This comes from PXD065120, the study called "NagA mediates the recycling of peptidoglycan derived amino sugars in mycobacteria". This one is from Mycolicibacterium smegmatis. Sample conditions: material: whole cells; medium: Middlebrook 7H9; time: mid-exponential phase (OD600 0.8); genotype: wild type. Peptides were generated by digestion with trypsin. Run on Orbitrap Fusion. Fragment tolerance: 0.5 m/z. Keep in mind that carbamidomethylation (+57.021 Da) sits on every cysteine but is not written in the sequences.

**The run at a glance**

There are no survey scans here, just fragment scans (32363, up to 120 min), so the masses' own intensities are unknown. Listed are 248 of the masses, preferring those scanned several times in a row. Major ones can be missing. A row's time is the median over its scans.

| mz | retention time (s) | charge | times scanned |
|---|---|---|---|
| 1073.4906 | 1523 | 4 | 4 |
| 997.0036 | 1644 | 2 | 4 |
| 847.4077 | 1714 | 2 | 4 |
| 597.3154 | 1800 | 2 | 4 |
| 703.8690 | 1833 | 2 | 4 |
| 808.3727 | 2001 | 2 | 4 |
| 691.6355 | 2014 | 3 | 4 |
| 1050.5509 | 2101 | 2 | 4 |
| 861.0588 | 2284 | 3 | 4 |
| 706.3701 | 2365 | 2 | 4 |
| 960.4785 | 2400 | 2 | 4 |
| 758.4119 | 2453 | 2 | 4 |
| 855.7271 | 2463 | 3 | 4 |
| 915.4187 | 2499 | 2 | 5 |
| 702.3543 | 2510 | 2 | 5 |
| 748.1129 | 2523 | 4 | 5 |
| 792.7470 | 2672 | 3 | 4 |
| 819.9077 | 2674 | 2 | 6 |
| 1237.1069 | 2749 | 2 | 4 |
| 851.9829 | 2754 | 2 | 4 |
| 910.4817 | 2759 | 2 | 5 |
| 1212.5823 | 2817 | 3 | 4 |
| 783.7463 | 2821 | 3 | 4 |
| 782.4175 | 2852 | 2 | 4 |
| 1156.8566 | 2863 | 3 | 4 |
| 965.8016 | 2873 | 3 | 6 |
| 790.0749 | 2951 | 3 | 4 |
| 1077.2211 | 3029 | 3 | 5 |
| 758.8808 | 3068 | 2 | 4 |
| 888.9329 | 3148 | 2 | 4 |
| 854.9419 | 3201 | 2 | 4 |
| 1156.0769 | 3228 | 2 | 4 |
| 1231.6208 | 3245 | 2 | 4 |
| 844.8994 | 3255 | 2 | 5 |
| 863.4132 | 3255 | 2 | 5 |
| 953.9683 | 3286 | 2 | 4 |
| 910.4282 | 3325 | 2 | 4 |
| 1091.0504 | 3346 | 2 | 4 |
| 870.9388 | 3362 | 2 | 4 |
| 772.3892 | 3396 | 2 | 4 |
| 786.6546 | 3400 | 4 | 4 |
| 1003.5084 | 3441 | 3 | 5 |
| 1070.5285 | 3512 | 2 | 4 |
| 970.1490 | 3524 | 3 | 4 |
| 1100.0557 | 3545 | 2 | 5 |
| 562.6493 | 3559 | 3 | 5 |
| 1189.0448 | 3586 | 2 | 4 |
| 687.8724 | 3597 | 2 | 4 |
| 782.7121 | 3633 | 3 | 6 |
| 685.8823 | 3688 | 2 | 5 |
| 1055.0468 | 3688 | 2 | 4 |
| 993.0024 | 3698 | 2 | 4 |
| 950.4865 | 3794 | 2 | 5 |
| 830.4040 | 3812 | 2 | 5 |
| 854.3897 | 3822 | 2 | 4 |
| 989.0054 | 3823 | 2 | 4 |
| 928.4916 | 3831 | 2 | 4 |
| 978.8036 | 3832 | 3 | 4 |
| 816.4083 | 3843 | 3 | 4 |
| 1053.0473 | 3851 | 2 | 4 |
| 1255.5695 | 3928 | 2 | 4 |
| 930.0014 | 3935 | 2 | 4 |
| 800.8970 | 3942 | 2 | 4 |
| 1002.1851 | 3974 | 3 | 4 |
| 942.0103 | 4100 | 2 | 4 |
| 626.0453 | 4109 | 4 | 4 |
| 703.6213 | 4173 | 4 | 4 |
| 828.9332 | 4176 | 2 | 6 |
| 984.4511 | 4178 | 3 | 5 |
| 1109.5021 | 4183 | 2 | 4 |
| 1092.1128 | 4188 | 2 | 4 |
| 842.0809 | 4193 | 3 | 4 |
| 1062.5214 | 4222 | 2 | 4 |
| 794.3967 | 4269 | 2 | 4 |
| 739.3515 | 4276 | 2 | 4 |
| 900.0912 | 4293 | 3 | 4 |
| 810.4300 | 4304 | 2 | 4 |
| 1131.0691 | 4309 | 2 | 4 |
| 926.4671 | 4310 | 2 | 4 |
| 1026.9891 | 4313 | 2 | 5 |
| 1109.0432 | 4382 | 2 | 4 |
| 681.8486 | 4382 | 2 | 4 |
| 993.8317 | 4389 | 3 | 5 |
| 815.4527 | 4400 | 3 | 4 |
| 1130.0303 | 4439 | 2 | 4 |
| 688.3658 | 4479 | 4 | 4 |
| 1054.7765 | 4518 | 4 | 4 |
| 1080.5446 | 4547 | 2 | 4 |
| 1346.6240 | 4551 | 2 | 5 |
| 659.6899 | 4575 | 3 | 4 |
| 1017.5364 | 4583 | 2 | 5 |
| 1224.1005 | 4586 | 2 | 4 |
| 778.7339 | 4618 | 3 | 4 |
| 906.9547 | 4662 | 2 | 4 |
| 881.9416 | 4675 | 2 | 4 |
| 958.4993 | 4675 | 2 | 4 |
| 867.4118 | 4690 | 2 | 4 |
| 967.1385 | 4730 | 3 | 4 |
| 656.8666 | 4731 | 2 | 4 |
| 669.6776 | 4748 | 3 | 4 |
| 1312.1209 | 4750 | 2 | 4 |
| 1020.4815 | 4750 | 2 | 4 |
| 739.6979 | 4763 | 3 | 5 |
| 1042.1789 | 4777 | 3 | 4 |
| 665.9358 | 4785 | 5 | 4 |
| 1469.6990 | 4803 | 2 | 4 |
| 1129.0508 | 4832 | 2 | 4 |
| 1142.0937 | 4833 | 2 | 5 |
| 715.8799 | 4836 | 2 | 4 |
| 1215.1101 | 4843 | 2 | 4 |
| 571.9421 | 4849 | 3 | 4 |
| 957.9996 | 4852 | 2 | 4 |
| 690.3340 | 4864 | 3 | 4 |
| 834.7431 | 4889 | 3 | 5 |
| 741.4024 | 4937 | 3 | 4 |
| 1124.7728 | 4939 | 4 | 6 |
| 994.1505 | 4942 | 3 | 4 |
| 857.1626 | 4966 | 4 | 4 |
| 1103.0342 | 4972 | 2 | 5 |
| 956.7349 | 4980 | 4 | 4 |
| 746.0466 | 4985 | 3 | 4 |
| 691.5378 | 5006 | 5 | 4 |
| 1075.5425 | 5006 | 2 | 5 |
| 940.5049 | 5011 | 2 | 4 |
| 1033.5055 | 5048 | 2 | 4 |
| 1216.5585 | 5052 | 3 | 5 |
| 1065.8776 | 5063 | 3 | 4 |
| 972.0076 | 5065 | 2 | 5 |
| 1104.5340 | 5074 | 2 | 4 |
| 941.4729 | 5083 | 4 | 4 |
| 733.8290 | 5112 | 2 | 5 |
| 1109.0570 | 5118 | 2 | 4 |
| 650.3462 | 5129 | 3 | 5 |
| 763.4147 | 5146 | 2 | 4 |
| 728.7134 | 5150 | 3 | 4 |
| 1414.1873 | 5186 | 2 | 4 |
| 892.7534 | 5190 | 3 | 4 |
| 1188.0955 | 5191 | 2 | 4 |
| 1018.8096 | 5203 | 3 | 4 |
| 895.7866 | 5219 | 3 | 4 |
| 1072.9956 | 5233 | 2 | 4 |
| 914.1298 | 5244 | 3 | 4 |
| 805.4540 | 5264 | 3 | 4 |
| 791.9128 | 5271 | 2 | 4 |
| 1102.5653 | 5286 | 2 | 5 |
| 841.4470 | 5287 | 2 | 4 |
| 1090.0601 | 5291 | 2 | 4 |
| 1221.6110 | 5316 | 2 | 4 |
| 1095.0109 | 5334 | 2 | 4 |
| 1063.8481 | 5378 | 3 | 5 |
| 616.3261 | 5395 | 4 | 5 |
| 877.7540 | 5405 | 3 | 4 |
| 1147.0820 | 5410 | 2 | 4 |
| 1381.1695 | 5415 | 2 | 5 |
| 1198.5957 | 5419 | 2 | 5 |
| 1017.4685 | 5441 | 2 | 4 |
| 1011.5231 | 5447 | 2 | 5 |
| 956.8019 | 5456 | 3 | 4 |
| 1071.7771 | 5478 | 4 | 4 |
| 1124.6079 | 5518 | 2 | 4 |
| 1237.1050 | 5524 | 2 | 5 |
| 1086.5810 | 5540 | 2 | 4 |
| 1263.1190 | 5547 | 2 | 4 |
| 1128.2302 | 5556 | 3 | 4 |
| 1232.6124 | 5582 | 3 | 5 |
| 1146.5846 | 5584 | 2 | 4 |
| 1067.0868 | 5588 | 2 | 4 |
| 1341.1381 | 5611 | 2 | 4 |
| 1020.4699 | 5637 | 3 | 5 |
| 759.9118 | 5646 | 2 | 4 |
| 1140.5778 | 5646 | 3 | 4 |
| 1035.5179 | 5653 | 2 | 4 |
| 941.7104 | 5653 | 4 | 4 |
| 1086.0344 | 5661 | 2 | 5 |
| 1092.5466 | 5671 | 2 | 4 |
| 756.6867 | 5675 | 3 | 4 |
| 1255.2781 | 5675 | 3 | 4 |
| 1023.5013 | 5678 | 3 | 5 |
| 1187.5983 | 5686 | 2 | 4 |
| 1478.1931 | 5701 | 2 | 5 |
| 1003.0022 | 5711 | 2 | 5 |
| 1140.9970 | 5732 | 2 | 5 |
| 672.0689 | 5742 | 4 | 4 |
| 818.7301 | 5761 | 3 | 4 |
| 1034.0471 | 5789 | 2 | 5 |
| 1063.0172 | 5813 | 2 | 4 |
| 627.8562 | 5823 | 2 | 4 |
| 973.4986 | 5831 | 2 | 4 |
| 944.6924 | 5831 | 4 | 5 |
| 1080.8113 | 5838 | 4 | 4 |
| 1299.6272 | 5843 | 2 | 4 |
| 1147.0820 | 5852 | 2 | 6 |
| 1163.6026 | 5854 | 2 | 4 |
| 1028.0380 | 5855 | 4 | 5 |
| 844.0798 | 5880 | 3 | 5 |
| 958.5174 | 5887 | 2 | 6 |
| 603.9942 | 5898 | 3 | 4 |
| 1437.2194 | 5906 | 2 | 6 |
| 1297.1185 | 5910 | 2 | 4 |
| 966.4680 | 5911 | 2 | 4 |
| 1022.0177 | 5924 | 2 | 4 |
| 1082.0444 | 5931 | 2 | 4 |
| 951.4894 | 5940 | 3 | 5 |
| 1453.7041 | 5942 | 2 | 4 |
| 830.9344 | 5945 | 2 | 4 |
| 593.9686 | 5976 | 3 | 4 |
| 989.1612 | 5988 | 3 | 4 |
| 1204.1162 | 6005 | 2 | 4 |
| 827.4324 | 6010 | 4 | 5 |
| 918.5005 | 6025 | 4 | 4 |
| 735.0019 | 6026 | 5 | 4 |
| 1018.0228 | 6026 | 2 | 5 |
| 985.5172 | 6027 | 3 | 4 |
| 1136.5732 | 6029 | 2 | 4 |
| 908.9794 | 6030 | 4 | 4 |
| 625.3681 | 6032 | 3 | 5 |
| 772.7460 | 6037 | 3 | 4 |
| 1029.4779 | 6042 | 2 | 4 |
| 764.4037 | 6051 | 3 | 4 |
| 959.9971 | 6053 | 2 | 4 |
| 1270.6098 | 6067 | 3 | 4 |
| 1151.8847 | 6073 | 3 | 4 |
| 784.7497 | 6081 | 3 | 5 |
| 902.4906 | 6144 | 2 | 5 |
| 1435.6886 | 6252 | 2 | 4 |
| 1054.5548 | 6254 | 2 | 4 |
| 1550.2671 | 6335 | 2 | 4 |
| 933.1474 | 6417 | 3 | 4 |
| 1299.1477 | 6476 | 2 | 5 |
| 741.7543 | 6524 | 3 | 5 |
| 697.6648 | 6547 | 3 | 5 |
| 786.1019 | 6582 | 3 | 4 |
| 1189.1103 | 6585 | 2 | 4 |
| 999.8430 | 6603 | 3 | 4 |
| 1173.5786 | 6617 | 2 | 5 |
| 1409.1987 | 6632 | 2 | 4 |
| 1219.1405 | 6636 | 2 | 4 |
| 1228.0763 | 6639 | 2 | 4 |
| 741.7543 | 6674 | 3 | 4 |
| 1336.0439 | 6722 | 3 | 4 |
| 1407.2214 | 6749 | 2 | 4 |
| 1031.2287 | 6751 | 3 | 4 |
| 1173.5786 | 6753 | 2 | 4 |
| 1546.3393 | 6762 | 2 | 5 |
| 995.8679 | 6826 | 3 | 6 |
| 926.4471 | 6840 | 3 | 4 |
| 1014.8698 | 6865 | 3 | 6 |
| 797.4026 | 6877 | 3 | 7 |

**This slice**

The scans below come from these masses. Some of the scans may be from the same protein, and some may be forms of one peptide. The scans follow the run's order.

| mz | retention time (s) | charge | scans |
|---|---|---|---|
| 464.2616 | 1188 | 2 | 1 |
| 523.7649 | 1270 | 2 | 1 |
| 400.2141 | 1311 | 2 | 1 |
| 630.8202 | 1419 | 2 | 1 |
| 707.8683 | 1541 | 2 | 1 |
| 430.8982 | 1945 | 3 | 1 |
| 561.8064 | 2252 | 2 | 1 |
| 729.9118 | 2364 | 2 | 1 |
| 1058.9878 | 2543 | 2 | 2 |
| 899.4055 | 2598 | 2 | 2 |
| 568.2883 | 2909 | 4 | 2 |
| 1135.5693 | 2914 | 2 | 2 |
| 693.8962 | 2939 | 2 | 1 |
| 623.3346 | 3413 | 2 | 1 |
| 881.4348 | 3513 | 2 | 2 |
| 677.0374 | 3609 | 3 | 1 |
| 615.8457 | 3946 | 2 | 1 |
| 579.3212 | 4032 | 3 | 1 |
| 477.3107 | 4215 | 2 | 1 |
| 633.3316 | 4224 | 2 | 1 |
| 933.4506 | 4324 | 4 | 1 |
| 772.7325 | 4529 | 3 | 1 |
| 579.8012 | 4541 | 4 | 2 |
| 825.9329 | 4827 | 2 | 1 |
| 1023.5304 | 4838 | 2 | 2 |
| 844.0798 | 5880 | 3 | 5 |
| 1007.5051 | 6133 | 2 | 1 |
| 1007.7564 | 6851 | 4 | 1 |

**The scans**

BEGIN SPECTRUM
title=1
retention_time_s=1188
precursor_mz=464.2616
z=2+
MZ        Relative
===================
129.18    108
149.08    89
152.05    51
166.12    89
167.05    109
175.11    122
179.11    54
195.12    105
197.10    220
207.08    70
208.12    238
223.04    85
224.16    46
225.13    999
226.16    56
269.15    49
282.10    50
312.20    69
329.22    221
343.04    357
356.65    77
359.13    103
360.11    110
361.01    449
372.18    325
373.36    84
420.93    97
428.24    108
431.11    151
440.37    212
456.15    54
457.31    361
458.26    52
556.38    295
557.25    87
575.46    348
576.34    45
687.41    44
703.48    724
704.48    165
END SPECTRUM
Peak identities: 360.11 -> y3 | 457.31 -> y4 | 556.38 -> y5 | 703.48 -> y6 | 420.93 -> y7^2+ | 225.13 -> b2 | 372.18 -> b3 | 129.18 -> y1-H2O | 440.37 -> y4-NH3 | 207.08 -> b2-H2O | 208.12 -> b2-NH3 | 197.10 -> a2 | 373.36 -> b3 iso1 | 458.26 -> y4 iso1 | 557.25 -> y5 iso1 | 704.48 -> y6 iso1
Assignment: SHFVPGRK - 0.99
From: Oxidoreductase alpha (Molybdopterin) subunit (MSMEI_4549, I7FQI9)

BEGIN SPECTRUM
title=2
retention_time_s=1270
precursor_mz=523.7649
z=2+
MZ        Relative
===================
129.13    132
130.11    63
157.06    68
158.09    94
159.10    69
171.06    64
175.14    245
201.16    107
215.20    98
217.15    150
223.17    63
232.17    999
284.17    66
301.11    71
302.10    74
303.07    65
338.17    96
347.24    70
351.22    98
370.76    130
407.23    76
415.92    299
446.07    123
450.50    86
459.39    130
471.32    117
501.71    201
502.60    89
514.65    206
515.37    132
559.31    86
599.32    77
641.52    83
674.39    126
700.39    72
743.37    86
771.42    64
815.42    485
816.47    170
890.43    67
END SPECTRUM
Peak identities: 175.14 -> y1 | 232.17 -> y2 | 347.24 -> y3 | 559.31 -> y5 | 674.39 -> y6 | 338.17 -> y6^2+ | 415.92 -> y7^2+ | 217.15 -> b2 | 700.39 -> b6 | 815.42 -> b7 | 157.06 -> y1-H2O | 158.09 -> y1-NH3 | 514.65 -> parent-H2O^2+ | 816.47 -> b7 iso1
Assignment: TDRDIVDGR - 0.99
From: Oxidoreductase alpha (Molybdopterin) subunit (MSMEI_4549, I7FQI9)

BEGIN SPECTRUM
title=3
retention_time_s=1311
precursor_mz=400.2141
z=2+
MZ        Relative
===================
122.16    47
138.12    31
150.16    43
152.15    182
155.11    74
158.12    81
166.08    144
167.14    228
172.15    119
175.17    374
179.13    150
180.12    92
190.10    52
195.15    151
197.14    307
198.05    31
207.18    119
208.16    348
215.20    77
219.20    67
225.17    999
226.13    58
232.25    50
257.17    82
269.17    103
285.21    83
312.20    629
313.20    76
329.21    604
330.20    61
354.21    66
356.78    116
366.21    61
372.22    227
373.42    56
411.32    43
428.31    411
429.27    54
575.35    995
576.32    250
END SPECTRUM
Compared with scan 1, the neutral mass is about 128.10 Da lighter. Shared peaks include scan 1's b2 and b3. Moved by the same mass, divided by the ion's charge: that scan's y3 to 232.25 (y2 here), y4 to 329.21 (y3 here), y5 to 428.31 (y4 here), y6 to 575.35 (y5 here), y7^2+ to 356.78 (y6^2+ here).
Peak identities: 175.17 -> y1 | 232.25 -> y2 | 329.21 -> y3 | 428.31 -> y4 | 575.35 -> y5 | 356.78 -> y6^2+ | 225.17 -> b2 | 372.22 -> b3 | 158.12 -> y1-NH3 | 215.20 -> y2-NH3 | 312.20 -> y3-NH3 | 411.32 -> y4-NH3 | 207.18 -> b2-H2O | 354.21 -> b3-H2O | 197.14 -> a2 | 429.27 -> y4 iso1 | 576.32 -> y5 iso1
Assignment: SHFVPGR - 0.99
From: Oxidoreductase alpha (Molybdopterin) subunit (MSMEI_4549, I7FQI9)

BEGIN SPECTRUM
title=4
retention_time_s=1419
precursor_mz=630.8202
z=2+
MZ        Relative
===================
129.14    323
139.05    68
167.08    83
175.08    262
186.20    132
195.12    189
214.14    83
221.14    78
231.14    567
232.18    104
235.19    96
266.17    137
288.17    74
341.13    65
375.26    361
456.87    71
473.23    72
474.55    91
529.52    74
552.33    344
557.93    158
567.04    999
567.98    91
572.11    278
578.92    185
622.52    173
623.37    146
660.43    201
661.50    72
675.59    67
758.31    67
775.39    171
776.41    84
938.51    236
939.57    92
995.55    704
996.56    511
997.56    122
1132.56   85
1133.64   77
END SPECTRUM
Peak identities: 175.08 -> y1 | 288.17 -> y2 | 375.26 -> y3 | 660.43 -> y6 | 775.39 -> y7 | 938.51 -> y8 | 995.55 -> y9 | 1132.56 -> y10 | 567.04 -> y10^2+ | 266.17 -> b2 | 473.23 -> y4-NH3 | 758.31 -> y7-NH3 | 557.93 -> y10-H2O^2+ | 661.50 -> y6 iso1 | 776.41 -> y7 iso1 | 939.57 -> y8 iso1 | 996.56 -> y9 iso1 | 1133.64 -> y10 iso1
Assignment: KHGYDAVDSIR - 0.99
From: Oxidoreductase alpha (Molybdopterin) subunit (MSMEI_4549, I7FQI9)

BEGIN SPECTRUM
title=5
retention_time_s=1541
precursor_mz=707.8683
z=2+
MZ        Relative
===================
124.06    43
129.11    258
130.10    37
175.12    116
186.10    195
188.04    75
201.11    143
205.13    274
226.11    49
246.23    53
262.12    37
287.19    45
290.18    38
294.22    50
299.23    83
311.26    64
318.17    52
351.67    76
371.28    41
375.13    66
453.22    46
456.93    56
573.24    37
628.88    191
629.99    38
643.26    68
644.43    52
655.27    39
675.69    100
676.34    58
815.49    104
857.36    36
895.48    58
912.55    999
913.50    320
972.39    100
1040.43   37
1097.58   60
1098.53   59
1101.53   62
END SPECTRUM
Peak identities: 175.12 -> y1 | 371.28 -> y3 | 815.49 -> y8 | 912.55 -> y9 | 456.93 -> y9^2+ | 1040.43 -> y10 | 1097.58 -> y11 | 205.13 -> b2 | 318.17 -> b3 | 375.13 -> b4 | 895.48 -> y9-NH3 | 290.18 -> a3 | 913.50 -> y9 iso1
Assignment: GM(ox)IGKPGAGVCPVR - 0.99
From: Oxidoreductase alpha (Molybdopterin) subunit (MSMEI_4549, I7FQI9)

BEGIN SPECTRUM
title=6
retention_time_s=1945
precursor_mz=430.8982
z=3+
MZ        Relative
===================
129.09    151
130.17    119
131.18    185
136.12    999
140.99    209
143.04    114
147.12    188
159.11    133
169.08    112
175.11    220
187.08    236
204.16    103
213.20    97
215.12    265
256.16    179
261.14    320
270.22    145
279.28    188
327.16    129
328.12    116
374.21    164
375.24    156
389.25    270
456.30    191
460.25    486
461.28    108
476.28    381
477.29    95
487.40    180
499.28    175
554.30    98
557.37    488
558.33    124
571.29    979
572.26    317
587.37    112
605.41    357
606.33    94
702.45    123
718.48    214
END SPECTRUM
Peak identities: 175.11 -> y1 | 389.25 -> y3 | 460.25 -> y4 | 557.37 -> y5 | 279.28 -> y5^2+ | 327.16 -> b3 | 456.30 -> b4 | 571.29 -> b5 | 129.09 -> a1 | 270.22 -> b2 or y2-H2O | 136.12 -> imm(Y) | 461.28 -> y4 iso1 | 558.33 -> y5 iso1 | 572.26 -> b5 iso1
Assignment: RLGEDYPATIR - 0.99
From: OsmC-like protein (MSMEG_2421, A0QV23)

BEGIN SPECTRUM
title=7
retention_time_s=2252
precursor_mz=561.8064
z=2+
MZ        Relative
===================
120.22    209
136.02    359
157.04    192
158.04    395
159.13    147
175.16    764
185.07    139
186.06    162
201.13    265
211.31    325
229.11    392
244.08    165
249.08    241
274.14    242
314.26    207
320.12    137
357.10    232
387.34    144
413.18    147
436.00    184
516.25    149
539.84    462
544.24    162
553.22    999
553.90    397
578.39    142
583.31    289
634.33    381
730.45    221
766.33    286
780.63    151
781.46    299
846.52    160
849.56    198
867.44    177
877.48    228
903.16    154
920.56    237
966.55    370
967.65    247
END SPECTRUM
Peak identities: 175.16 -> y1 | 766.33 -> y6 | 867.44 -> y7 | 966.55 -> y8 | 357.10 -> b3 | 583.31 -> b5 | 730.45 -> b6 | 877.48 -> b7 | 157.04 -> y1-H2O | 229.11 -> y2-NH3 | 553.22 -> parent-H2O^2+ | 120.22 -> imm(F) | 967.65 -> y8 iso1
Assignment: RVTPEFFAR - 0.99
From: Oxidoreductase alpha (Molybdopterin) subunit (MSMEI_4549, I7FQI9)

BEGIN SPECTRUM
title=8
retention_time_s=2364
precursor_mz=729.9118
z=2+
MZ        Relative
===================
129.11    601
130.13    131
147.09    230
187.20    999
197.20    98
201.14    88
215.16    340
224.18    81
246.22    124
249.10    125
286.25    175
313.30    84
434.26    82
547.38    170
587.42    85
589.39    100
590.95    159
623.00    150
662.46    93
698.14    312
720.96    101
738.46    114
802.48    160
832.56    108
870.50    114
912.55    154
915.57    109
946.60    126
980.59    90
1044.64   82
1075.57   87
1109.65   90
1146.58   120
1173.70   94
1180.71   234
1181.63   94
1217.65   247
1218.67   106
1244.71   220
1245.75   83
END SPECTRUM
Peak identities: 147.09 -> y1 | 246.22 -> y2 | 434.26 -> y4 | 547.38 -> y5 | 662.46 -> y6 | 832.56 -> y8 | 946.60 -> y9 | 1075.57 -> y10 | 1146.58 -> y11 | 1217.65 -> y12 | 313.30 -> b3 | 912.55 -> b9 | 129.11 -> y1-H2O | 224.18 -> b2-H2O | 720.96 -> parent-H2O^2+ | 1218.67 -> y12 iso1
Assignment: KLAAENGIDLSTVK - 0.99
From: Dihydrolipoamide acetyltransferase component of pyruvate dehydrogenase complex (sucB, I7GD73)

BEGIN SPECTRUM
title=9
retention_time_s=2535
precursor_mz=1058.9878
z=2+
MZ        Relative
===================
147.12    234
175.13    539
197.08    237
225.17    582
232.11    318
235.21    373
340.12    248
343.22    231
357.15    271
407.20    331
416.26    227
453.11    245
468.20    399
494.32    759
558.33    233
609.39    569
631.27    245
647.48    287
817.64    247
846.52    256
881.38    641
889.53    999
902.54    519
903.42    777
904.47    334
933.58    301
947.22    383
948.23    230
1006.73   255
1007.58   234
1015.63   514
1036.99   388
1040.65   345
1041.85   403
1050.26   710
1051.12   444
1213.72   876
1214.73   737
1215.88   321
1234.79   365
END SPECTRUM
Peak identities: 175.13 -> y1 | 494.32 -> y3 | 609.39 -> y4 | 889.53 -> y14^2+ | 1015.63 -> y16^2+ | 225.17 -> b2 | 340.12 -> b3 | 468.20 -> b4 | 631.27 -> b5 | 846.52 -> b7 | 1006.73 -> y16-H2O^2+ | 197.08 -> a2 | 1050.26 -> parent-H2O^2+
Assignment: SHDQYNTTIYGLDDRYR - 0.99
From: Oxidoreductase alpha (Molybdopterin) subunit (MSMEI_4549, I7FQI9)

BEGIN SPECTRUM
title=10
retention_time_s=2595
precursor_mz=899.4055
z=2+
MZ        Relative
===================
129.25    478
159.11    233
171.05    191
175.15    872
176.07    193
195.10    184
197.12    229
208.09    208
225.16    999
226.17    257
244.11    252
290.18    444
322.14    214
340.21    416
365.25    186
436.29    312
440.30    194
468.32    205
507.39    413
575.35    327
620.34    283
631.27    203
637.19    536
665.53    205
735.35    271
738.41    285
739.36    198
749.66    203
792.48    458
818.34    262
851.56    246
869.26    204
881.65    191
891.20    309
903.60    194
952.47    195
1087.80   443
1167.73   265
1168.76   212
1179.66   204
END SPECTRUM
Against scan 9, the neutral mass is about 319.16 Da lighter. Shared peaks include scan 9's b2, b3, b4, b5 and y1. Moved by the same mass: that scan's y4 to 290.18 (y2 here).
Peak identities: 175.15 -> y1 | 290.18 -> y2 | 575.35 -> y5 | 738.41 -> y6 | 851.56 -> y7 | 952.47 -> y8 | 1167.73 -> y10 | 225.16 -> b2 | 340.21 -> b3 | 468.32 -> b4 | 631.27 -> b5 | 208.09 -> b2-NH3 | 322.14 -> b3-H2O | 197.12 -> a2 | 440.30 -> a4 | 1168.76 -> y10 iso1
Assignment: SHDQYNTTIYGLDDR - 0.99
From: Oxidoreductase alpha (Molybdopterin) subunit (MSMEI_4549, I7FQI9)

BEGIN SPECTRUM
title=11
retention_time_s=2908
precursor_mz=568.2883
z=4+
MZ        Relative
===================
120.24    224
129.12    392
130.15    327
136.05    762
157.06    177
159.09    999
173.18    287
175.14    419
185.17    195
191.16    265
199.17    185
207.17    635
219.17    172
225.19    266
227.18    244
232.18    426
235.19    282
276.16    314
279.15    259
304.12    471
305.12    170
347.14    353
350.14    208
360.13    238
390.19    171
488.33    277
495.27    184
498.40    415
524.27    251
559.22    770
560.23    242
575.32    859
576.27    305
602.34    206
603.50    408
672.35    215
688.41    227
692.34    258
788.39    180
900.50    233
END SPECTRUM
Peak identities: 175.14 -> y1 | 232.18 -> y2 | 360.13 -> y3 | 488.33 -> y4 | 575.32 -> y5 | 688.41 -> y6 | 225.19 -> b2 | 524.27 -> b5 | 157.06 -> y1-H2O | 495.27 -> b9-H2O^2+ | 136.05 -> imm(Y) | 159.09 -> imm(W) | 576.27 -> y5 iso1
Assignment: HSVAELQNKPEYWLSQQGR - 0.90
From: Oxidoreductase alpha (Molybdopterin) subunit (MSMEI_4549, I7FQI9)

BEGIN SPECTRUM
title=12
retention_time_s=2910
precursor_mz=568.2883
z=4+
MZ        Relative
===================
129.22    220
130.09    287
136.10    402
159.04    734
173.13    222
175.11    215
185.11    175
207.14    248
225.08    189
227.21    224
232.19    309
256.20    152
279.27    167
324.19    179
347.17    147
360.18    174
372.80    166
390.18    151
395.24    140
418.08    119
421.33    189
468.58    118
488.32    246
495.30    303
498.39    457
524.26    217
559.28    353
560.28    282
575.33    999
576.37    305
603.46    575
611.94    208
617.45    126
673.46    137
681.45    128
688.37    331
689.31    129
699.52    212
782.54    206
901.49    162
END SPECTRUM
Same precursor as scan 11 and at about the same time. Shared peaks include that scan's b2, b5, y1, y2, y3, y4, y5 and y6.
Peak identities: 175.11 -> y1 | 232.19 -> y2 | 360.18 -> y3 | 488.32 -> y4 | 575.33 -> y5 | 688.37 -> y6 | 225.08 -> b2 | 324.19 -> b3 | 395.24 -> b4 | 524.26 -> b5 | 617.45 -> b11^2+ | 207.14 -> b2-H2O | 495.30 -> b9-H2O^2+ | 136.10 -> imm(Y) | 159.04 -> imm(W) | 576.37 -> y5 iso1 | 689.31 -> y6 iso1
Assignment: HSVAELQNKPEYWLSQQGR - 0.99
From: Oxidoreductase alpha (Molybdopterin) subunit (MSMEI_4549, I7FQI9)

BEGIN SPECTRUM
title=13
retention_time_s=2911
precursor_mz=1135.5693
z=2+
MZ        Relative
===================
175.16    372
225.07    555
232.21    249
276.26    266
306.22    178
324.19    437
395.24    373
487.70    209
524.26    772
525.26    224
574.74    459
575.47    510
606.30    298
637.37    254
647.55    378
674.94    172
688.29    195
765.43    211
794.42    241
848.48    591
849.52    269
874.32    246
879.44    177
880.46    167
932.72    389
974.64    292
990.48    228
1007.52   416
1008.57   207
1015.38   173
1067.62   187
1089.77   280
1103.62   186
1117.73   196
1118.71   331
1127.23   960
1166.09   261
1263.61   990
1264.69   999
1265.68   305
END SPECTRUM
The same neutral mass as scan 11, at another charge and at about the same time. Shared peaks include scan 11's b2, b5, y1, y2, y5 and y6.
Peak identities: 175.16 -> y1 | 232.21 -> y2 | 575.47 -> y5 | 688.29 -> y6 | 1263.61 -> y10 | 225.07 -> b2 | 324.19 -> b3 | 395.24 -> b4 | 524.26 -> b5 | 637.37 -> b6 | 765.43 -> b7 | 879.44 -> b8 | 1007.52 -> b9 | 848.48 -> b14^2+ | 306.22 -> b3-H2O | 990.48 -> b9-NH3 | 874.32 -> y14^2+ or y7 | 525.26 -> b5 iso1 | 1008.57 -> b9 iso1
Assignment: HSVAELQNKPEYWLSQQGR - 0.99
From: Oxidoreductase alpha (Molybdopterin) subunit (MSMEI_4549, I7FQI9)

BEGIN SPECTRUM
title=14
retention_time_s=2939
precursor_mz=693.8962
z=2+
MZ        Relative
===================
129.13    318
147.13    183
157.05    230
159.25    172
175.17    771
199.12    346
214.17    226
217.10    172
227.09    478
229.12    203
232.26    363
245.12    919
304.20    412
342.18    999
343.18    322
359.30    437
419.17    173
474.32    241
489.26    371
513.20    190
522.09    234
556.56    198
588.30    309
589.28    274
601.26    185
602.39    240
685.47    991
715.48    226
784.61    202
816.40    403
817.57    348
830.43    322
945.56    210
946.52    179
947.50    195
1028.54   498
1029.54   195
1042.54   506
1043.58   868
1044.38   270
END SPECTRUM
Peak identities: 175.17 -> y1 | 359.30 -> y3 | 474.32 -> y4 | 601.26 -> b5 | 715.48 -> b6 | 1028.54 -> b9 | 157.05 -> y1-H2O | 229.12 -> y2-NH3 | 129.13 -> a1 | 784.61 -> a7 | 1029.54 -> b9 iso1
Assignment: RVVFVNPTDIAR - 0.90
From: Oxidoreductase alpha (Molybdopterin) subunit (MSMEI_4549, I7FQI9)

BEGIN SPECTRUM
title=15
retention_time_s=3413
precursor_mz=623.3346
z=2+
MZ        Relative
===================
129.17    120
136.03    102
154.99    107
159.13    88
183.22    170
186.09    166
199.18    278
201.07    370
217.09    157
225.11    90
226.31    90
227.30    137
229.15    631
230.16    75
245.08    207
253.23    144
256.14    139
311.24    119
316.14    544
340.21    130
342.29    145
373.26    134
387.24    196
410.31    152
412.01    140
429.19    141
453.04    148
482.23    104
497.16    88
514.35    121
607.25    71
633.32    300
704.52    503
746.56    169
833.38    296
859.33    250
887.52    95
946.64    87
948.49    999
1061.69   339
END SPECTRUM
Peak identities: 746.56 -> y6 | 217.09 -> b2 | 316.14 -> b3 | 387.24 -> b4 | 887.52 -> b8 | 229.15 -> y2-NH3 | 342.29 -> y3-NH3 | 199.18 -> b2-H2O | 482.23 -> b5-H2O
Assignment: SEVAIVCQLAR - 0.99
From: Oxidoreductase alpha (Molybdopterin) subunit (MSMEI_4549, I7FQI9)

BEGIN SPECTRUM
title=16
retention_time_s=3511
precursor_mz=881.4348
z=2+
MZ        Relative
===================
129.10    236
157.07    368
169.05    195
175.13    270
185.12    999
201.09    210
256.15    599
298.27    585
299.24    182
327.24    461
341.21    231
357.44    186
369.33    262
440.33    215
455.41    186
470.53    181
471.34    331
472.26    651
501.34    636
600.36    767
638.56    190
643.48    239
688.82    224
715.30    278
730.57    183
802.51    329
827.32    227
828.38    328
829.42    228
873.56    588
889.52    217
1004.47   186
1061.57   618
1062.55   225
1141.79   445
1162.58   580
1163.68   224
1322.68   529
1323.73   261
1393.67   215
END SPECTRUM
Peak identities: 175.13 -> y1 | 472.26 -> y4 | 715.30 -> y6 | 802.51 -> y7 | 873.56 -> y8 | 1004.47 -> y9 | 1061.57 -> y10 | 1162.58 -> y11 | 1322.68 -> y12 | 1393.67 -> y13 | 185.12 -> b2 | 298.27 -> b3 | 369.33 -> b4 | 440.33 -> b5 | 889.52 -> b9 | 455.41 -> y4-NH3 | 341.21 -> a4 | 157.07 -> a2 or y1-H2O | 600.36 -> y5 or b6 | 1062.55 -> y10 iso1 | 1163.68 -> y11 iso1 | 1323.73 -> y12 iso1
Assignment: IALAACTGMASDQPLSR - 0.99
From: OsmC-like protein (MSMEG_2421, A0QV23)

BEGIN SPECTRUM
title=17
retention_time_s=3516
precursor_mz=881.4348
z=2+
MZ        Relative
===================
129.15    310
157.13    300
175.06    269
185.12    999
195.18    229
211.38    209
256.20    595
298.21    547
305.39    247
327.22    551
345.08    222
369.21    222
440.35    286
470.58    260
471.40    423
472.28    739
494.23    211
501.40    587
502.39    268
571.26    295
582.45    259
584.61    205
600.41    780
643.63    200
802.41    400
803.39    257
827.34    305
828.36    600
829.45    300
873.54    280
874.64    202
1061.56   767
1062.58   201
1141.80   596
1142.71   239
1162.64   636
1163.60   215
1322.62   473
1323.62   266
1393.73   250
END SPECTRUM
Same precursor as scan 16 and at about the same time. Recurring here: that scan's y1, y4, y7, y8, y10, y11, y12 and y13.
Peak identities: 175.06 -> y1 | 472.28 -> y4 | 802.41 -> y7 | 873.54 -> y8 | 1061.56 -> y10 | 1162.64 -> y11 | 1322.62 -> y12 | 1393.73 -> y13 | 185.12 -> b2 | 298.21 -> b3 | 369.21 -> b4 | 440.35 -> b5 | 157.13 -> y1-H2O or a2 | 582.45 -> b6-H2O or y5-H2O | 600.41 -> y5 or b6 | 803.39 -> y7 iso1 | 874.64 -> y8 iso1 | 1062.58 -> y10 iso1 | 1163.60 -> y11 iso1 | 1323.62 -> y12 iso1
Assignment: IALAACTGMASDQPLSR - 0.99
From: OsmC-like protein (MSMEG_2421, A0QV23)

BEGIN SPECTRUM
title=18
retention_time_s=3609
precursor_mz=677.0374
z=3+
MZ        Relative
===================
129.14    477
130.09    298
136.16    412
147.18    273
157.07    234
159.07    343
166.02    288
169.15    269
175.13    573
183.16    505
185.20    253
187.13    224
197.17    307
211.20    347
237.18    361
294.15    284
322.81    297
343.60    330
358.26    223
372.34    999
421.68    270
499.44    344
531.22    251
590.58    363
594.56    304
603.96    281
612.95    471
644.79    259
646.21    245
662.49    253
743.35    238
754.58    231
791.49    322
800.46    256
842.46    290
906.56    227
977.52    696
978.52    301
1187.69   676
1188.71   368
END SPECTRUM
Peak identities: 175.13 -> y1 | 662.49 -> y5 | 791.49 -> y6 | 906.56 -> y7 | 977.52 -> y8 | 1187.69 -> y10 | 594.56 -> y10^2+ | 237.18 -> b2 | 294.15 -> b3 | 197.17 -> b4^2+ | 343.60 -> b7^2+ | 743.35 -> b8 | 372.34 -> b8^2+ | 842.46 -> b9 | 421.68 -> b9^2+ | 157.07 -> y1-H2O | 978.52 -> y8 iso1 | 1188.71 -> y10 iso1
Assignment: VHGVVGHGVPIADEFVQIR - 0.99
From: Oxidoreductase alpha (Molybdopterin) subunit (MSMEI_4549, I7FQI9)

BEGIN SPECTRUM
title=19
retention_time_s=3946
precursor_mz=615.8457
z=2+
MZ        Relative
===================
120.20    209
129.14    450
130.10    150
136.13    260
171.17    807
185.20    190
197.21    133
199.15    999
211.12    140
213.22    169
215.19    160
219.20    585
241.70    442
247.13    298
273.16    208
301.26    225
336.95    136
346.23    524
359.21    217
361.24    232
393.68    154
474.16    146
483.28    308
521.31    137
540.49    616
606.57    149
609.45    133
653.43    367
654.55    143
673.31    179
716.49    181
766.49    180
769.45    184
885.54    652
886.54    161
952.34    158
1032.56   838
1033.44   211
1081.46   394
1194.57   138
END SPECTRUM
Peak identities: 359.21 -> y3 | 474.16 -> y4 | 336.95 -> y6^2+ | 393.68 -> y7^2+ | 885.54 -> y8 | 1032.56 -> y9 | 199.15 -> b2 | 346.23 -> b3 | 769.45 -> y7-NH3 | 171.17 -> a2 | 120.20 -> imm(F) | 886.54 -> y8 iso1 | 1033.44 -> y9 iso1
Assignment: VVFVNPTDIAR - 0.99
From: Oxidoreductase alpha (Molybdopterin) subunit (MSMEI_4549, I7FQI9)

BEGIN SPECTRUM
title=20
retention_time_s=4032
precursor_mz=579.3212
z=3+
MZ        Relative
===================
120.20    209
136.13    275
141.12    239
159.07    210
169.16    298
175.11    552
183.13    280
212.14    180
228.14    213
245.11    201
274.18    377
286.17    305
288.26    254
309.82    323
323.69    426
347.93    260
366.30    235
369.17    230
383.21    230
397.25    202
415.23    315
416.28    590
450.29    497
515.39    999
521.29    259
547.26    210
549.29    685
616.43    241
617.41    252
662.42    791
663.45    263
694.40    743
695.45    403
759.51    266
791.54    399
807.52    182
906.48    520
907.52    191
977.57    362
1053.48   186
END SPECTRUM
Against scan 18, the neutral mass is about 293.15 Da lighter. The peaks in common include that scan's y1, y5, y6, y7 and y8. Moved by the same mass: that scan's b8 to 450.29 (b5 here), b9 to 549.29 (b6 here).
Peak identities: 175.11 -> y1 | 288.26 -> y2 | 416.28 -> y3 | 515.39 -> y4 | 662.42 -> y5 | 791.54 -> y6 | 906.48 -> y7 | 977.57 -> y8 | 450.29 -> b5 | 549.29 -> b6 | 323.69 -> b7^2+ | 759.51 -> b8 | 228.14 -> a3 | 120.20 -> imm(F) | 663.45 -> y5 iso1 | 907.52 -> y7 iso1
Assignment: VVGHGVPIADEFVQIR - 0.99
From: Oxidoreductase alpha (Molybdopterin) subunit (MSMEI_4549, I7FQI9)

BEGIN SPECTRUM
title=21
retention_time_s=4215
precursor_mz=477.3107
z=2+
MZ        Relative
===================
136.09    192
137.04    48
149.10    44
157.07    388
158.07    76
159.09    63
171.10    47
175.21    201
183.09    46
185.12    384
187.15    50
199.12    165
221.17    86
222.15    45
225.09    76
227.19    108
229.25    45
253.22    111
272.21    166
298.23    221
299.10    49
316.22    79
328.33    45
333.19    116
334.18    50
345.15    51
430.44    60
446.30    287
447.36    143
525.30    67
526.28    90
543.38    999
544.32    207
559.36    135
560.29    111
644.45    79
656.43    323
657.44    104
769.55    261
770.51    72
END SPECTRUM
Peak identities: 175.21 -> y1 | 345.15 -> y3 | 446.30 -> y4 | 543.38 -> y5 | 272.21 -> y5^2+ | 656.43 -> y6 | 769.55 -> y7 | 185.12 -> b2 | 298.23 -> b3 | 525.30 -> y5-H2O | 526.28 -> y5-NH3 | 157.07 -> a2 | 544.32 -> y5 iso1 | 657.44 -> y6 iso1 | 770.51 -> y7 iso1
Assignment: ALILPTLGR - 0.99
From: Oxidoreductase alpha (Molybdopterin) subunit (MSMEI_4549, I7FQI9)

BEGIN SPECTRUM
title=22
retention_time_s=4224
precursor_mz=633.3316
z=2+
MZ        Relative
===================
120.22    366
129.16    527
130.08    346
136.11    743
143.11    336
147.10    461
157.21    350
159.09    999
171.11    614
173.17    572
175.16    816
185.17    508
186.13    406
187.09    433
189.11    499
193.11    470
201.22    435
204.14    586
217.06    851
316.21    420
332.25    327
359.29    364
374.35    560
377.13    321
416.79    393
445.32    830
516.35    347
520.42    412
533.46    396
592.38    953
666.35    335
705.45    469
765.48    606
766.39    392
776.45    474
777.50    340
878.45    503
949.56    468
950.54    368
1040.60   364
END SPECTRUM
Peak identities: 147.10 -> y1 | 204.14 -> y2 | 374.35 -> y4 | 445.32 -> y5 | 592.38 -> y6 | 705.45 -> y7 | 776.45 -> y8 | 171.11 -> b2 | 949.56 -> b10 | 129.16 -> y1-H2O | 143.11 -> a2 | 120.22 -> imm(F)
Assignment: IGGDM(ox)ALFAGLGK - 0.99
From: Oxidoreductase alpha (Molybdopterin) subunit (MSMEI_4549, I7FQI9)

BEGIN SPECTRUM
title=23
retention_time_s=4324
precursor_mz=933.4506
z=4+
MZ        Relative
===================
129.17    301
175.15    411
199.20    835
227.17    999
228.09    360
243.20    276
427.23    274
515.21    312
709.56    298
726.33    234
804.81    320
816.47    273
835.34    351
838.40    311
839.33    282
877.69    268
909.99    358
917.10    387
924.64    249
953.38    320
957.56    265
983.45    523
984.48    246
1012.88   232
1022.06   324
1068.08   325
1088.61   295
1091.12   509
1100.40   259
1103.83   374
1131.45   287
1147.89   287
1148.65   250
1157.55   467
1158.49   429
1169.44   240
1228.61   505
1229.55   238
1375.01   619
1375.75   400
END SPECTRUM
Peak identities: 175.15 -> y1 | 709.56 -> y6 | 838.40 -> y7 | 953.38 -> y8 | 1100.40 -> y9 | 1157.55 -> y10 | 1228.61 -> y11 | 957.56 -> y17^2+ | 1022.06 -> y18^2+ | 1147.89 -> y20^2+ | 1375.01 -> y25^2+ | 917.10 -> y25^3+ | 1088.61 -> y30^3+ | 1131.45 -> y31^3+ | 227.17 -> b2 | 1068.08 -> b20^2+ | 1103.83 -> b21^2+ | 835.34 -> b23^3+ | 1012.88 -> y18-H2O^2+ | 199.20 -> a2 | 1158.49 -> y10 iso1 | 1229.55 -> y11 iso1
Assignment: LLLEAEDKAPGTVVDHEFVAAHCAGFDEYAAQTR - 0.90
From: Oxidoreductase alpha (Molybdopterin) subunit (MSMEI_4549, I7FQI9)

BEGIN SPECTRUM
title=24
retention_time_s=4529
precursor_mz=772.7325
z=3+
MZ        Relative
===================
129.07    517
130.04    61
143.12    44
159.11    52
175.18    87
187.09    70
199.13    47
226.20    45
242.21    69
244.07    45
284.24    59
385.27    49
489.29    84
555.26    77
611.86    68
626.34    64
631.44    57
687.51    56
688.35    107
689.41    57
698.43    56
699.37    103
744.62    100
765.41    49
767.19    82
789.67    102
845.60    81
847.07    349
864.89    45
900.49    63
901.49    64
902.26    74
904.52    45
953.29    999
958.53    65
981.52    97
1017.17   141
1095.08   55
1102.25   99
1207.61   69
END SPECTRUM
Peak identities: 175.18 -> y1 | 489.29 -> y4 | 765.41 -> y6 | 981.52 -> y8 | 1207.61 -> y10 | 789.67 -> y13^2+ | 847.07 -> y14^2+ | 904.52 -> y15^2+ | 953.29 -> y16^2+ | 1017.17 -> y17^2+ | 1102.25 -> y19^2+ | 284.24 -> b3 | 555.26 -> b10^2+ | 611.86 -> b11^2+ | 143.12 -> a2
Assignment: LGLKPDDRVDLISEFEGQER - 0.99
From: Oxidoreductase alpha (Molybdopterin) subunit (MSMEI_4549, I7FQI9)

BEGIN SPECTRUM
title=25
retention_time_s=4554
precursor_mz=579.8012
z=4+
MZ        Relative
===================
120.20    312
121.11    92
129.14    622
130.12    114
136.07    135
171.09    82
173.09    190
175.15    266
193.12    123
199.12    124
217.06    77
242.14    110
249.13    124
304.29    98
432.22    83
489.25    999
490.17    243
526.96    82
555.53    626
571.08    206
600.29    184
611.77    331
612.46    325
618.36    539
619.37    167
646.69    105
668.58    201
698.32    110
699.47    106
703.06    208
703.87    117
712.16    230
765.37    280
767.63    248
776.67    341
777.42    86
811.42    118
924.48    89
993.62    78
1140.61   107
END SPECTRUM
Same neutral mass as scan 24, at another charge and at about the same time. The peaks in common include scan 24's b10^2+, b11^2+, y1, y4 and y6.
Peak identities: 175.15 -> y1 | 304.29 -> y2 | 432.22 -> y3 | 217.06 -> y3^2+ | 489.25 -> y4 | 618.36 -> y5 | 765.37 -> y6 | 526.96 -> y13^3+ | 171.09 -> b2 | 555.53 -> b10^2+ | 611.77 -> b11^2+ | 668.58 -> b12^2+ | 712.16 -> b13^2+ | 776.67 -> b14^2+ | 600.29 -> y5-H2O | 767.63 -> b14-H2O^2+ | 120.20 -> imm(F) | 490.17 -> y4 iso1 | 619.37 -> y5 iso1
Assignment: LGLKPDDRVDLISEFEGQER - 0.99
From: Oxidoreductase alpha (Molybdopterin) subunit (MSMEI_4549, I7FQI9)

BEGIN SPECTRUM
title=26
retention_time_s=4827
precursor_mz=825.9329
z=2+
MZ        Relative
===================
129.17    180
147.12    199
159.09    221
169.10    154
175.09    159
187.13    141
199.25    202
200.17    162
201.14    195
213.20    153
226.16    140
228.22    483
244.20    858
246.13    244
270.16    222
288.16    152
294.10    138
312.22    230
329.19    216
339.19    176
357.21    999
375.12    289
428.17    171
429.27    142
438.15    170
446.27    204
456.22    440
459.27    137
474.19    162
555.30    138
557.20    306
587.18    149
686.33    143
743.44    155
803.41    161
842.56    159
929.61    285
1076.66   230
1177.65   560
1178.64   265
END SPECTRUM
Peak identities: 147.12 -> y1 | 244.20 -> y2 | 357.21 -> y3 | 743.44 -> y7 | 842.56 -> y8 | 929.61 -> y9 | 1076.66 -> y10 | 1177.65 -> y11 | 246.13 -> b3 | 375.12 -> b4 | 474.19 -> b5 | 129.17 -> y1-H2O | 226.16 -> y2-H2O | 339.19 -> y3-H2O | 228.22 -> b3-H2O | 446.27 -> a5 | 456.22 -> y4 or b5-H2O | 557.20 -> b6-H2O or y5 | 1178.64 -> y11 iso1
Assignment: SGTEVTFSVADTVLPK - 0.99
From: OsmC-like protein (MSMEG_2421, A0QV23)

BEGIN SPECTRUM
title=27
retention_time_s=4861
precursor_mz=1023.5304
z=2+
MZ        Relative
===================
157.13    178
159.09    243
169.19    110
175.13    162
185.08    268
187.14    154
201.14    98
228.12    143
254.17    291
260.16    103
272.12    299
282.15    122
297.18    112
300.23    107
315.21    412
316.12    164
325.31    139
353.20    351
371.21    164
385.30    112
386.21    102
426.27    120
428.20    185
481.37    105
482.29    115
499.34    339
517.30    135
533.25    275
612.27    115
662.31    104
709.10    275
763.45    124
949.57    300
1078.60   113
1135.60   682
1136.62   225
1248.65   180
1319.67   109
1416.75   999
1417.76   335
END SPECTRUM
Peak identities: 175.13 -> y1 | 533.25 -> y5 | 662.31 -> y6 | 763.45 -> y7 | 949.57 -> y9 | 1078.60 -> y10 | 1135.60 -> y11 | 1248.65 -> y12 | 1319.67 -> y13 | 1416.75 -> y14 | 709.10 -> y14^2+ | 185.08 -> b2 | 272.12 -> b3 | 371.21 -> b4 | 499.34 -> b5 | 254.17 -> b3-H2O | 353.20 -> b4-H2O | 481.37 -> b5-H2O | 482.29 -> b5-NH3 | 612.27 -> b6-H2O | 157.13 -> a2 or y1-H2O | 1136.62 -> y11 iso1 | 1417.76 -> y14 iso1
Assignment: AISVQMPALGESVTEGTVTR - 0.99
From: Dihydrolipoamide acetyltransferase component of pyruvate dehydrogenase complex (sucB, I7GD73)

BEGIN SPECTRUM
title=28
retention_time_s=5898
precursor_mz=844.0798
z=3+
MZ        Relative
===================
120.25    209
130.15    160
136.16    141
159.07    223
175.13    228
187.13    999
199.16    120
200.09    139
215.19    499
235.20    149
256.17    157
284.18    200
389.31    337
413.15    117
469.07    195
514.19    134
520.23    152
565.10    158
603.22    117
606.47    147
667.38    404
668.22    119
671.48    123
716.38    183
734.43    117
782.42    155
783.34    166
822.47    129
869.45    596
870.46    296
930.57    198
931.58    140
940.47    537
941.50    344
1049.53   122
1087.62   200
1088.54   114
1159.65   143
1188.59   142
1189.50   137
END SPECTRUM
Peak identities: 175.13 -> y1 | 389.31 -> y3 | 667.38 -> y5 | 782.42 -> y6 | 869.45 -> y7 | 940.47 -> y8 | 1087.62 -> y9 | 1188.59 -> y10 | 215.19 -> b2 | 734.43 -> b7 | 930.57 -> b9 | 822.47 -> b15-H2O^2+ | 187.13 -> a2 | 716.38 -> b7-H2O or y18^3+ | 120.25 -> imm(F) | 136.16 -> imm(Y) | 159.07 -> imm(W) | 668.22 -> y5 iso1 | 870.46 -> y7 iso1 | 931.58 -> b9 iso1 | 941.50 -> y8 iso1 | 1088.54 -> y9 iso1
Assignment: TLLGPDHPVPWETFASDYDTIR - 0.99
From: Oxidoreductase alpha (Molybdopterin) subunit (MSMEI_4549, I7FQI9)

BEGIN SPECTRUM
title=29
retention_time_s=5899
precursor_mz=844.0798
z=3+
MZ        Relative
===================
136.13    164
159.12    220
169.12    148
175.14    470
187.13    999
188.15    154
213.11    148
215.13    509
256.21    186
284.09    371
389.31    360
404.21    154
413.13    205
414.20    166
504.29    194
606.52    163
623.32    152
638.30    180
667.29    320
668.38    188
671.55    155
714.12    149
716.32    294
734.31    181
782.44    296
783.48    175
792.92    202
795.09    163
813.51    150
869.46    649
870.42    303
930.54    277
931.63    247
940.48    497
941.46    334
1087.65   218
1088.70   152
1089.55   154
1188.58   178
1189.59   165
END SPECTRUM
The same precursor as scan 28 and at about the same time. The peaks in common include scan 28's y1, y3, y5, y6, y7, y8, y9 and y10.
Peak identities: 175.14 -> y1 | 389.31 -> y3 | 504.29 -> y4 | 667.29 -> y5 | 782.44 -> y6 | 869.46 -> y7 | 940.48 -> y8 | 1087.65 -> y9 | 1188.58 -> y10 | 215.13 -> b2 | 734.31 -> b7 | 930.54 -> b9 | 813.51 -> b8-H2O | 187.13 -> a2 | 716.32 -> y18^3+ or b7-H2O | 136.13 -> imm(Y) | 159.12 -> imm(W) | 783.48 -> y6 iso1 | 870.42 -> y7 iso1 | 941.46 -> y8 iso1 | 1088.70 -> y9 iso1 | 1189.59 -> y10 iso1
Assignment: TLLGPDHPVPWETFASDYDTIR - 0.99
From: Oxidoreductase alpha (Molybdopterin) subunit (MSMEI_4549, I7FQI9)

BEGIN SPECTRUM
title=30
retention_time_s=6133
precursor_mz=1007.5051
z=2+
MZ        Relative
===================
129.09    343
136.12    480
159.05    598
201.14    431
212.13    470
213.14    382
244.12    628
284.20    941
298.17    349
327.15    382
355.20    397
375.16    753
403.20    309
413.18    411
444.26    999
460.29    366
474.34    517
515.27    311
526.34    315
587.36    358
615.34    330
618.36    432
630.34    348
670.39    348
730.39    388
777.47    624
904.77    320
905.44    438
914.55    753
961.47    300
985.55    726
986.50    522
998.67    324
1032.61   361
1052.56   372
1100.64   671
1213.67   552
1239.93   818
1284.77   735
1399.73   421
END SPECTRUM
Peak identities: 460.29 -> y4 | 630.34 -> y6 | 777.47 -> y7 | 985.55 -> y9 | 1100.64 -> y10 | 1213.67 -> y11 | 1284.77 -> y12 | 1399.73 -> y13 | 284.20 -> b3 | 355.20 -> b4 | 615.34 -> b6 | 730.39 -> b7 | 587.36 -> a6 | 914.55 -> y8 or b9 | 998.67 -> parent-H2O^2+ | 986.50 -> y9 iso1
Assignment: APDAFLDALDAHFGITSPR - 0.99
From: Oxidoreductase alpha (Molybdopterin) subunit (MSMEI_4549, I7FQI9)

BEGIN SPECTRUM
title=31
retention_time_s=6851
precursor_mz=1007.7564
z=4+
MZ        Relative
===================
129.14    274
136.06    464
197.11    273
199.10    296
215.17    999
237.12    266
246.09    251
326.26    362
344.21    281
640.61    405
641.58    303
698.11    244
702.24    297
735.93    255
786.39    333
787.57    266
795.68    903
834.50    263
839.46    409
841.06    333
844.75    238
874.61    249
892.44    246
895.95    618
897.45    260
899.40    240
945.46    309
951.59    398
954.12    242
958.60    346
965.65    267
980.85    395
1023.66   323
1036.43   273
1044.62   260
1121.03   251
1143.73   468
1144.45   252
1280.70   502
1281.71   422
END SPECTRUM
Peak identities: 246.09 -> y2 | 237.12 -> y5^2+ | 786.39 -> y8 | 958.60 -> y10 | 1143.73 -> y12 | 1280.70 -> y13 | 795.68 -> y16^2+ | 980.85 -> y20^2+ | 1044.62 -> y21^2+ | 344.21 -> b3 | 326.26 -> b3-H2O | 215.17 -> a2 | 136.06 -> imm(Y) | 1281.71 -> y13 iso1
Assignment: EITYYDAEHLGFAVDTDQGLLSPVIHNAGDLSLGGLAR - 0.90
From: Dihydrolipoamide acetyltransferase component of pyruvate dehydrogenase complex (sucB, I7GD73)

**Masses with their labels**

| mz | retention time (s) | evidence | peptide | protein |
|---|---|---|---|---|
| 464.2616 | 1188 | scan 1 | SHFVPGRK | Oxidoreductase alpha (Molybdopterin) subunit (I7FQI9) |
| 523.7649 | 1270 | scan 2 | TDRDIVDGR | Oxidoreductase alpha (Molybdopterin) subunit (I7FQI9) |
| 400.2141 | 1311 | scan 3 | SHFVPGR | Oxidoreductase alpha (Molybdopterin) subunit (I7FQI9) |
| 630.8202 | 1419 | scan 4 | KHGYDAVDSIR | Oxidoreductase alpha (Molybdopterin) subunit (I7FQI9) |
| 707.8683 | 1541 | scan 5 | GM(ox)IGKPGAGVCPVR | Oxidoreductase alpha (Molybdopterin) subunit (I7FQI9) |
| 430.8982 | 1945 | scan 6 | RLGEDYPATIR | OsmC-like protein (A0QV23) |
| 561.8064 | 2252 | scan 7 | RVTPEFFAR | Oxidoreductase alpha (Molybdopterin) subunit (I7FQI9) |
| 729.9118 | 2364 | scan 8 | KLAAENGIDLSTVK | sucB |
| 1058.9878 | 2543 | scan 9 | SHDQYNTTIYGLDDRYR | Oxidoreductase alpha (Molybdopterin) subunit (I7FQI9) |
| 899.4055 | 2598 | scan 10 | SHDQYNTTIYGLDDR | Oxidoreductase alpha (Molybdopterin) subunit (I7FQI9) |
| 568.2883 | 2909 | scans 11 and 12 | HSVAELQNKPEYWLSQQGR | Oxidoreductase alpha (Molybdopterin) subunit (I7FQI9) |
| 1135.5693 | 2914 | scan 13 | HSVAELQNKPEYWLSQQGR | Oxidoreductase alpha (Molybdopterin) subunit (I7FQI9) |
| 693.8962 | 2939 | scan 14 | RVVFVNPTDIAR | Oxidoreductase alpha (Molybdopterin) subunit (I7FQI9) |
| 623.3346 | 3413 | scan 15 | SEVAIVCQLAR | Oxidoreductase alpha (Molybdopterin) subunit (I7FQI9) |
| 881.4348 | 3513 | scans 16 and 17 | IALAACTGMASDQPLSR | OsmC-like protein (A0QV23) |
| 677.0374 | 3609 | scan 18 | VHGVVGHGVPIADEFVQIR | Oxidoreductase alpha (Molybdopterin) subunit (I7FQI9) |
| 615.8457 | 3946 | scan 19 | VVFVNPTDIAR | Oxidoreductase alpha (Molybdopterin) subunit (I7FQI9) |
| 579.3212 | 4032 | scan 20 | VVGHGVPIADEFVQIR | Oxidoreductase alpha (Molybdopterin) subunit (I7FQI9) |
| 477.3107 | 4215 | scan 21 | ALILPTLGR | Oxidoreductase alpha (Molybdopterin) subunit (I7FQI9) |
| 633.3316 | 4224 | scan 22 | IGGDM(ox)ALFAGLGK | Oxidoreductase alpha (Molybdopterin) subunit (I7FQI9) |
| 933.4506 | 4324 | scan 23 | LLLEAEDKAPGTVVDHEFVAAHCAGFDEYAAQTR | Oxidoreductase alpha (Molybdopterin) subunit (I7FQI9) |
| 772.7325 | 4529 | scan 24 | LGLKPDDRVDLISEFEGQER | Oxidoreductase alpha (Molybdopterin) subunit (I7FQI9) |
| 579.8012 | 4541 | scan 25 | LGLKPDDRVDLISEFEGQER | Oxidoreductase alpha (Molybdopterin) subunit (I7FQI9) |
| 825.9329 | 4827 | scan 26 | SGTEVTFSVADTVLPK | OsmC-like protein (A0QV23) |
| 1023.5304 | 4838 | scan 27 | AISVQMPALGESVTEGTVTR | sucB |
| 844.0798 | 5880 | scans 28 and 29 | TLLGPDHPVPWETFASDYDTIR | Oxidoreductase alpha (Molybdopterin) subunit (I7FQI9) |
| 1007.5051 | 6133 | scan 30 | APDAFLDALDAHFGITSPR | Oxidoreductase alpha (Molybdopterin) subunit (I7FQI9) |
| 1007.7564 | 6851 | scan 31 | EITYYDAEHLGFAVDTDQGLLSPVIHNAGDLSLGGLAR | sucB |

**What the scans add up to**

- Scans 1, 2, 3, 4, 5, 7, 9, 10, 11, 12, 13, 14, 15, 18, 19, 20, 21, 22, 23, 24, 25, 28, 29 and 30: 20 peptides of Oxidoreductase alpha (Molybdopterin) subunit (MSMEI_4549, I7FQI9). These scans cover residues 101-128, 280-345, 405-418, 435-464, 511-536, 565-597, 663-679 and 686-717 of its 774 residues.
- Scans 6, 16, 17 and 26: 3 peptides of OsmC-like protein (MSMEG_2421, A0QV23). These scans cover residues 43-70 and 124-139 of its 139 residues.
- Scans 8, 27 and 31: 3 peptides of Dihydrolipoamide acetyltransferase component of pyruvate dehydrogenase complex (sucB, I7GD73). These scans cover residues 2-21, 280-293 and 434-471 of its 585 residues.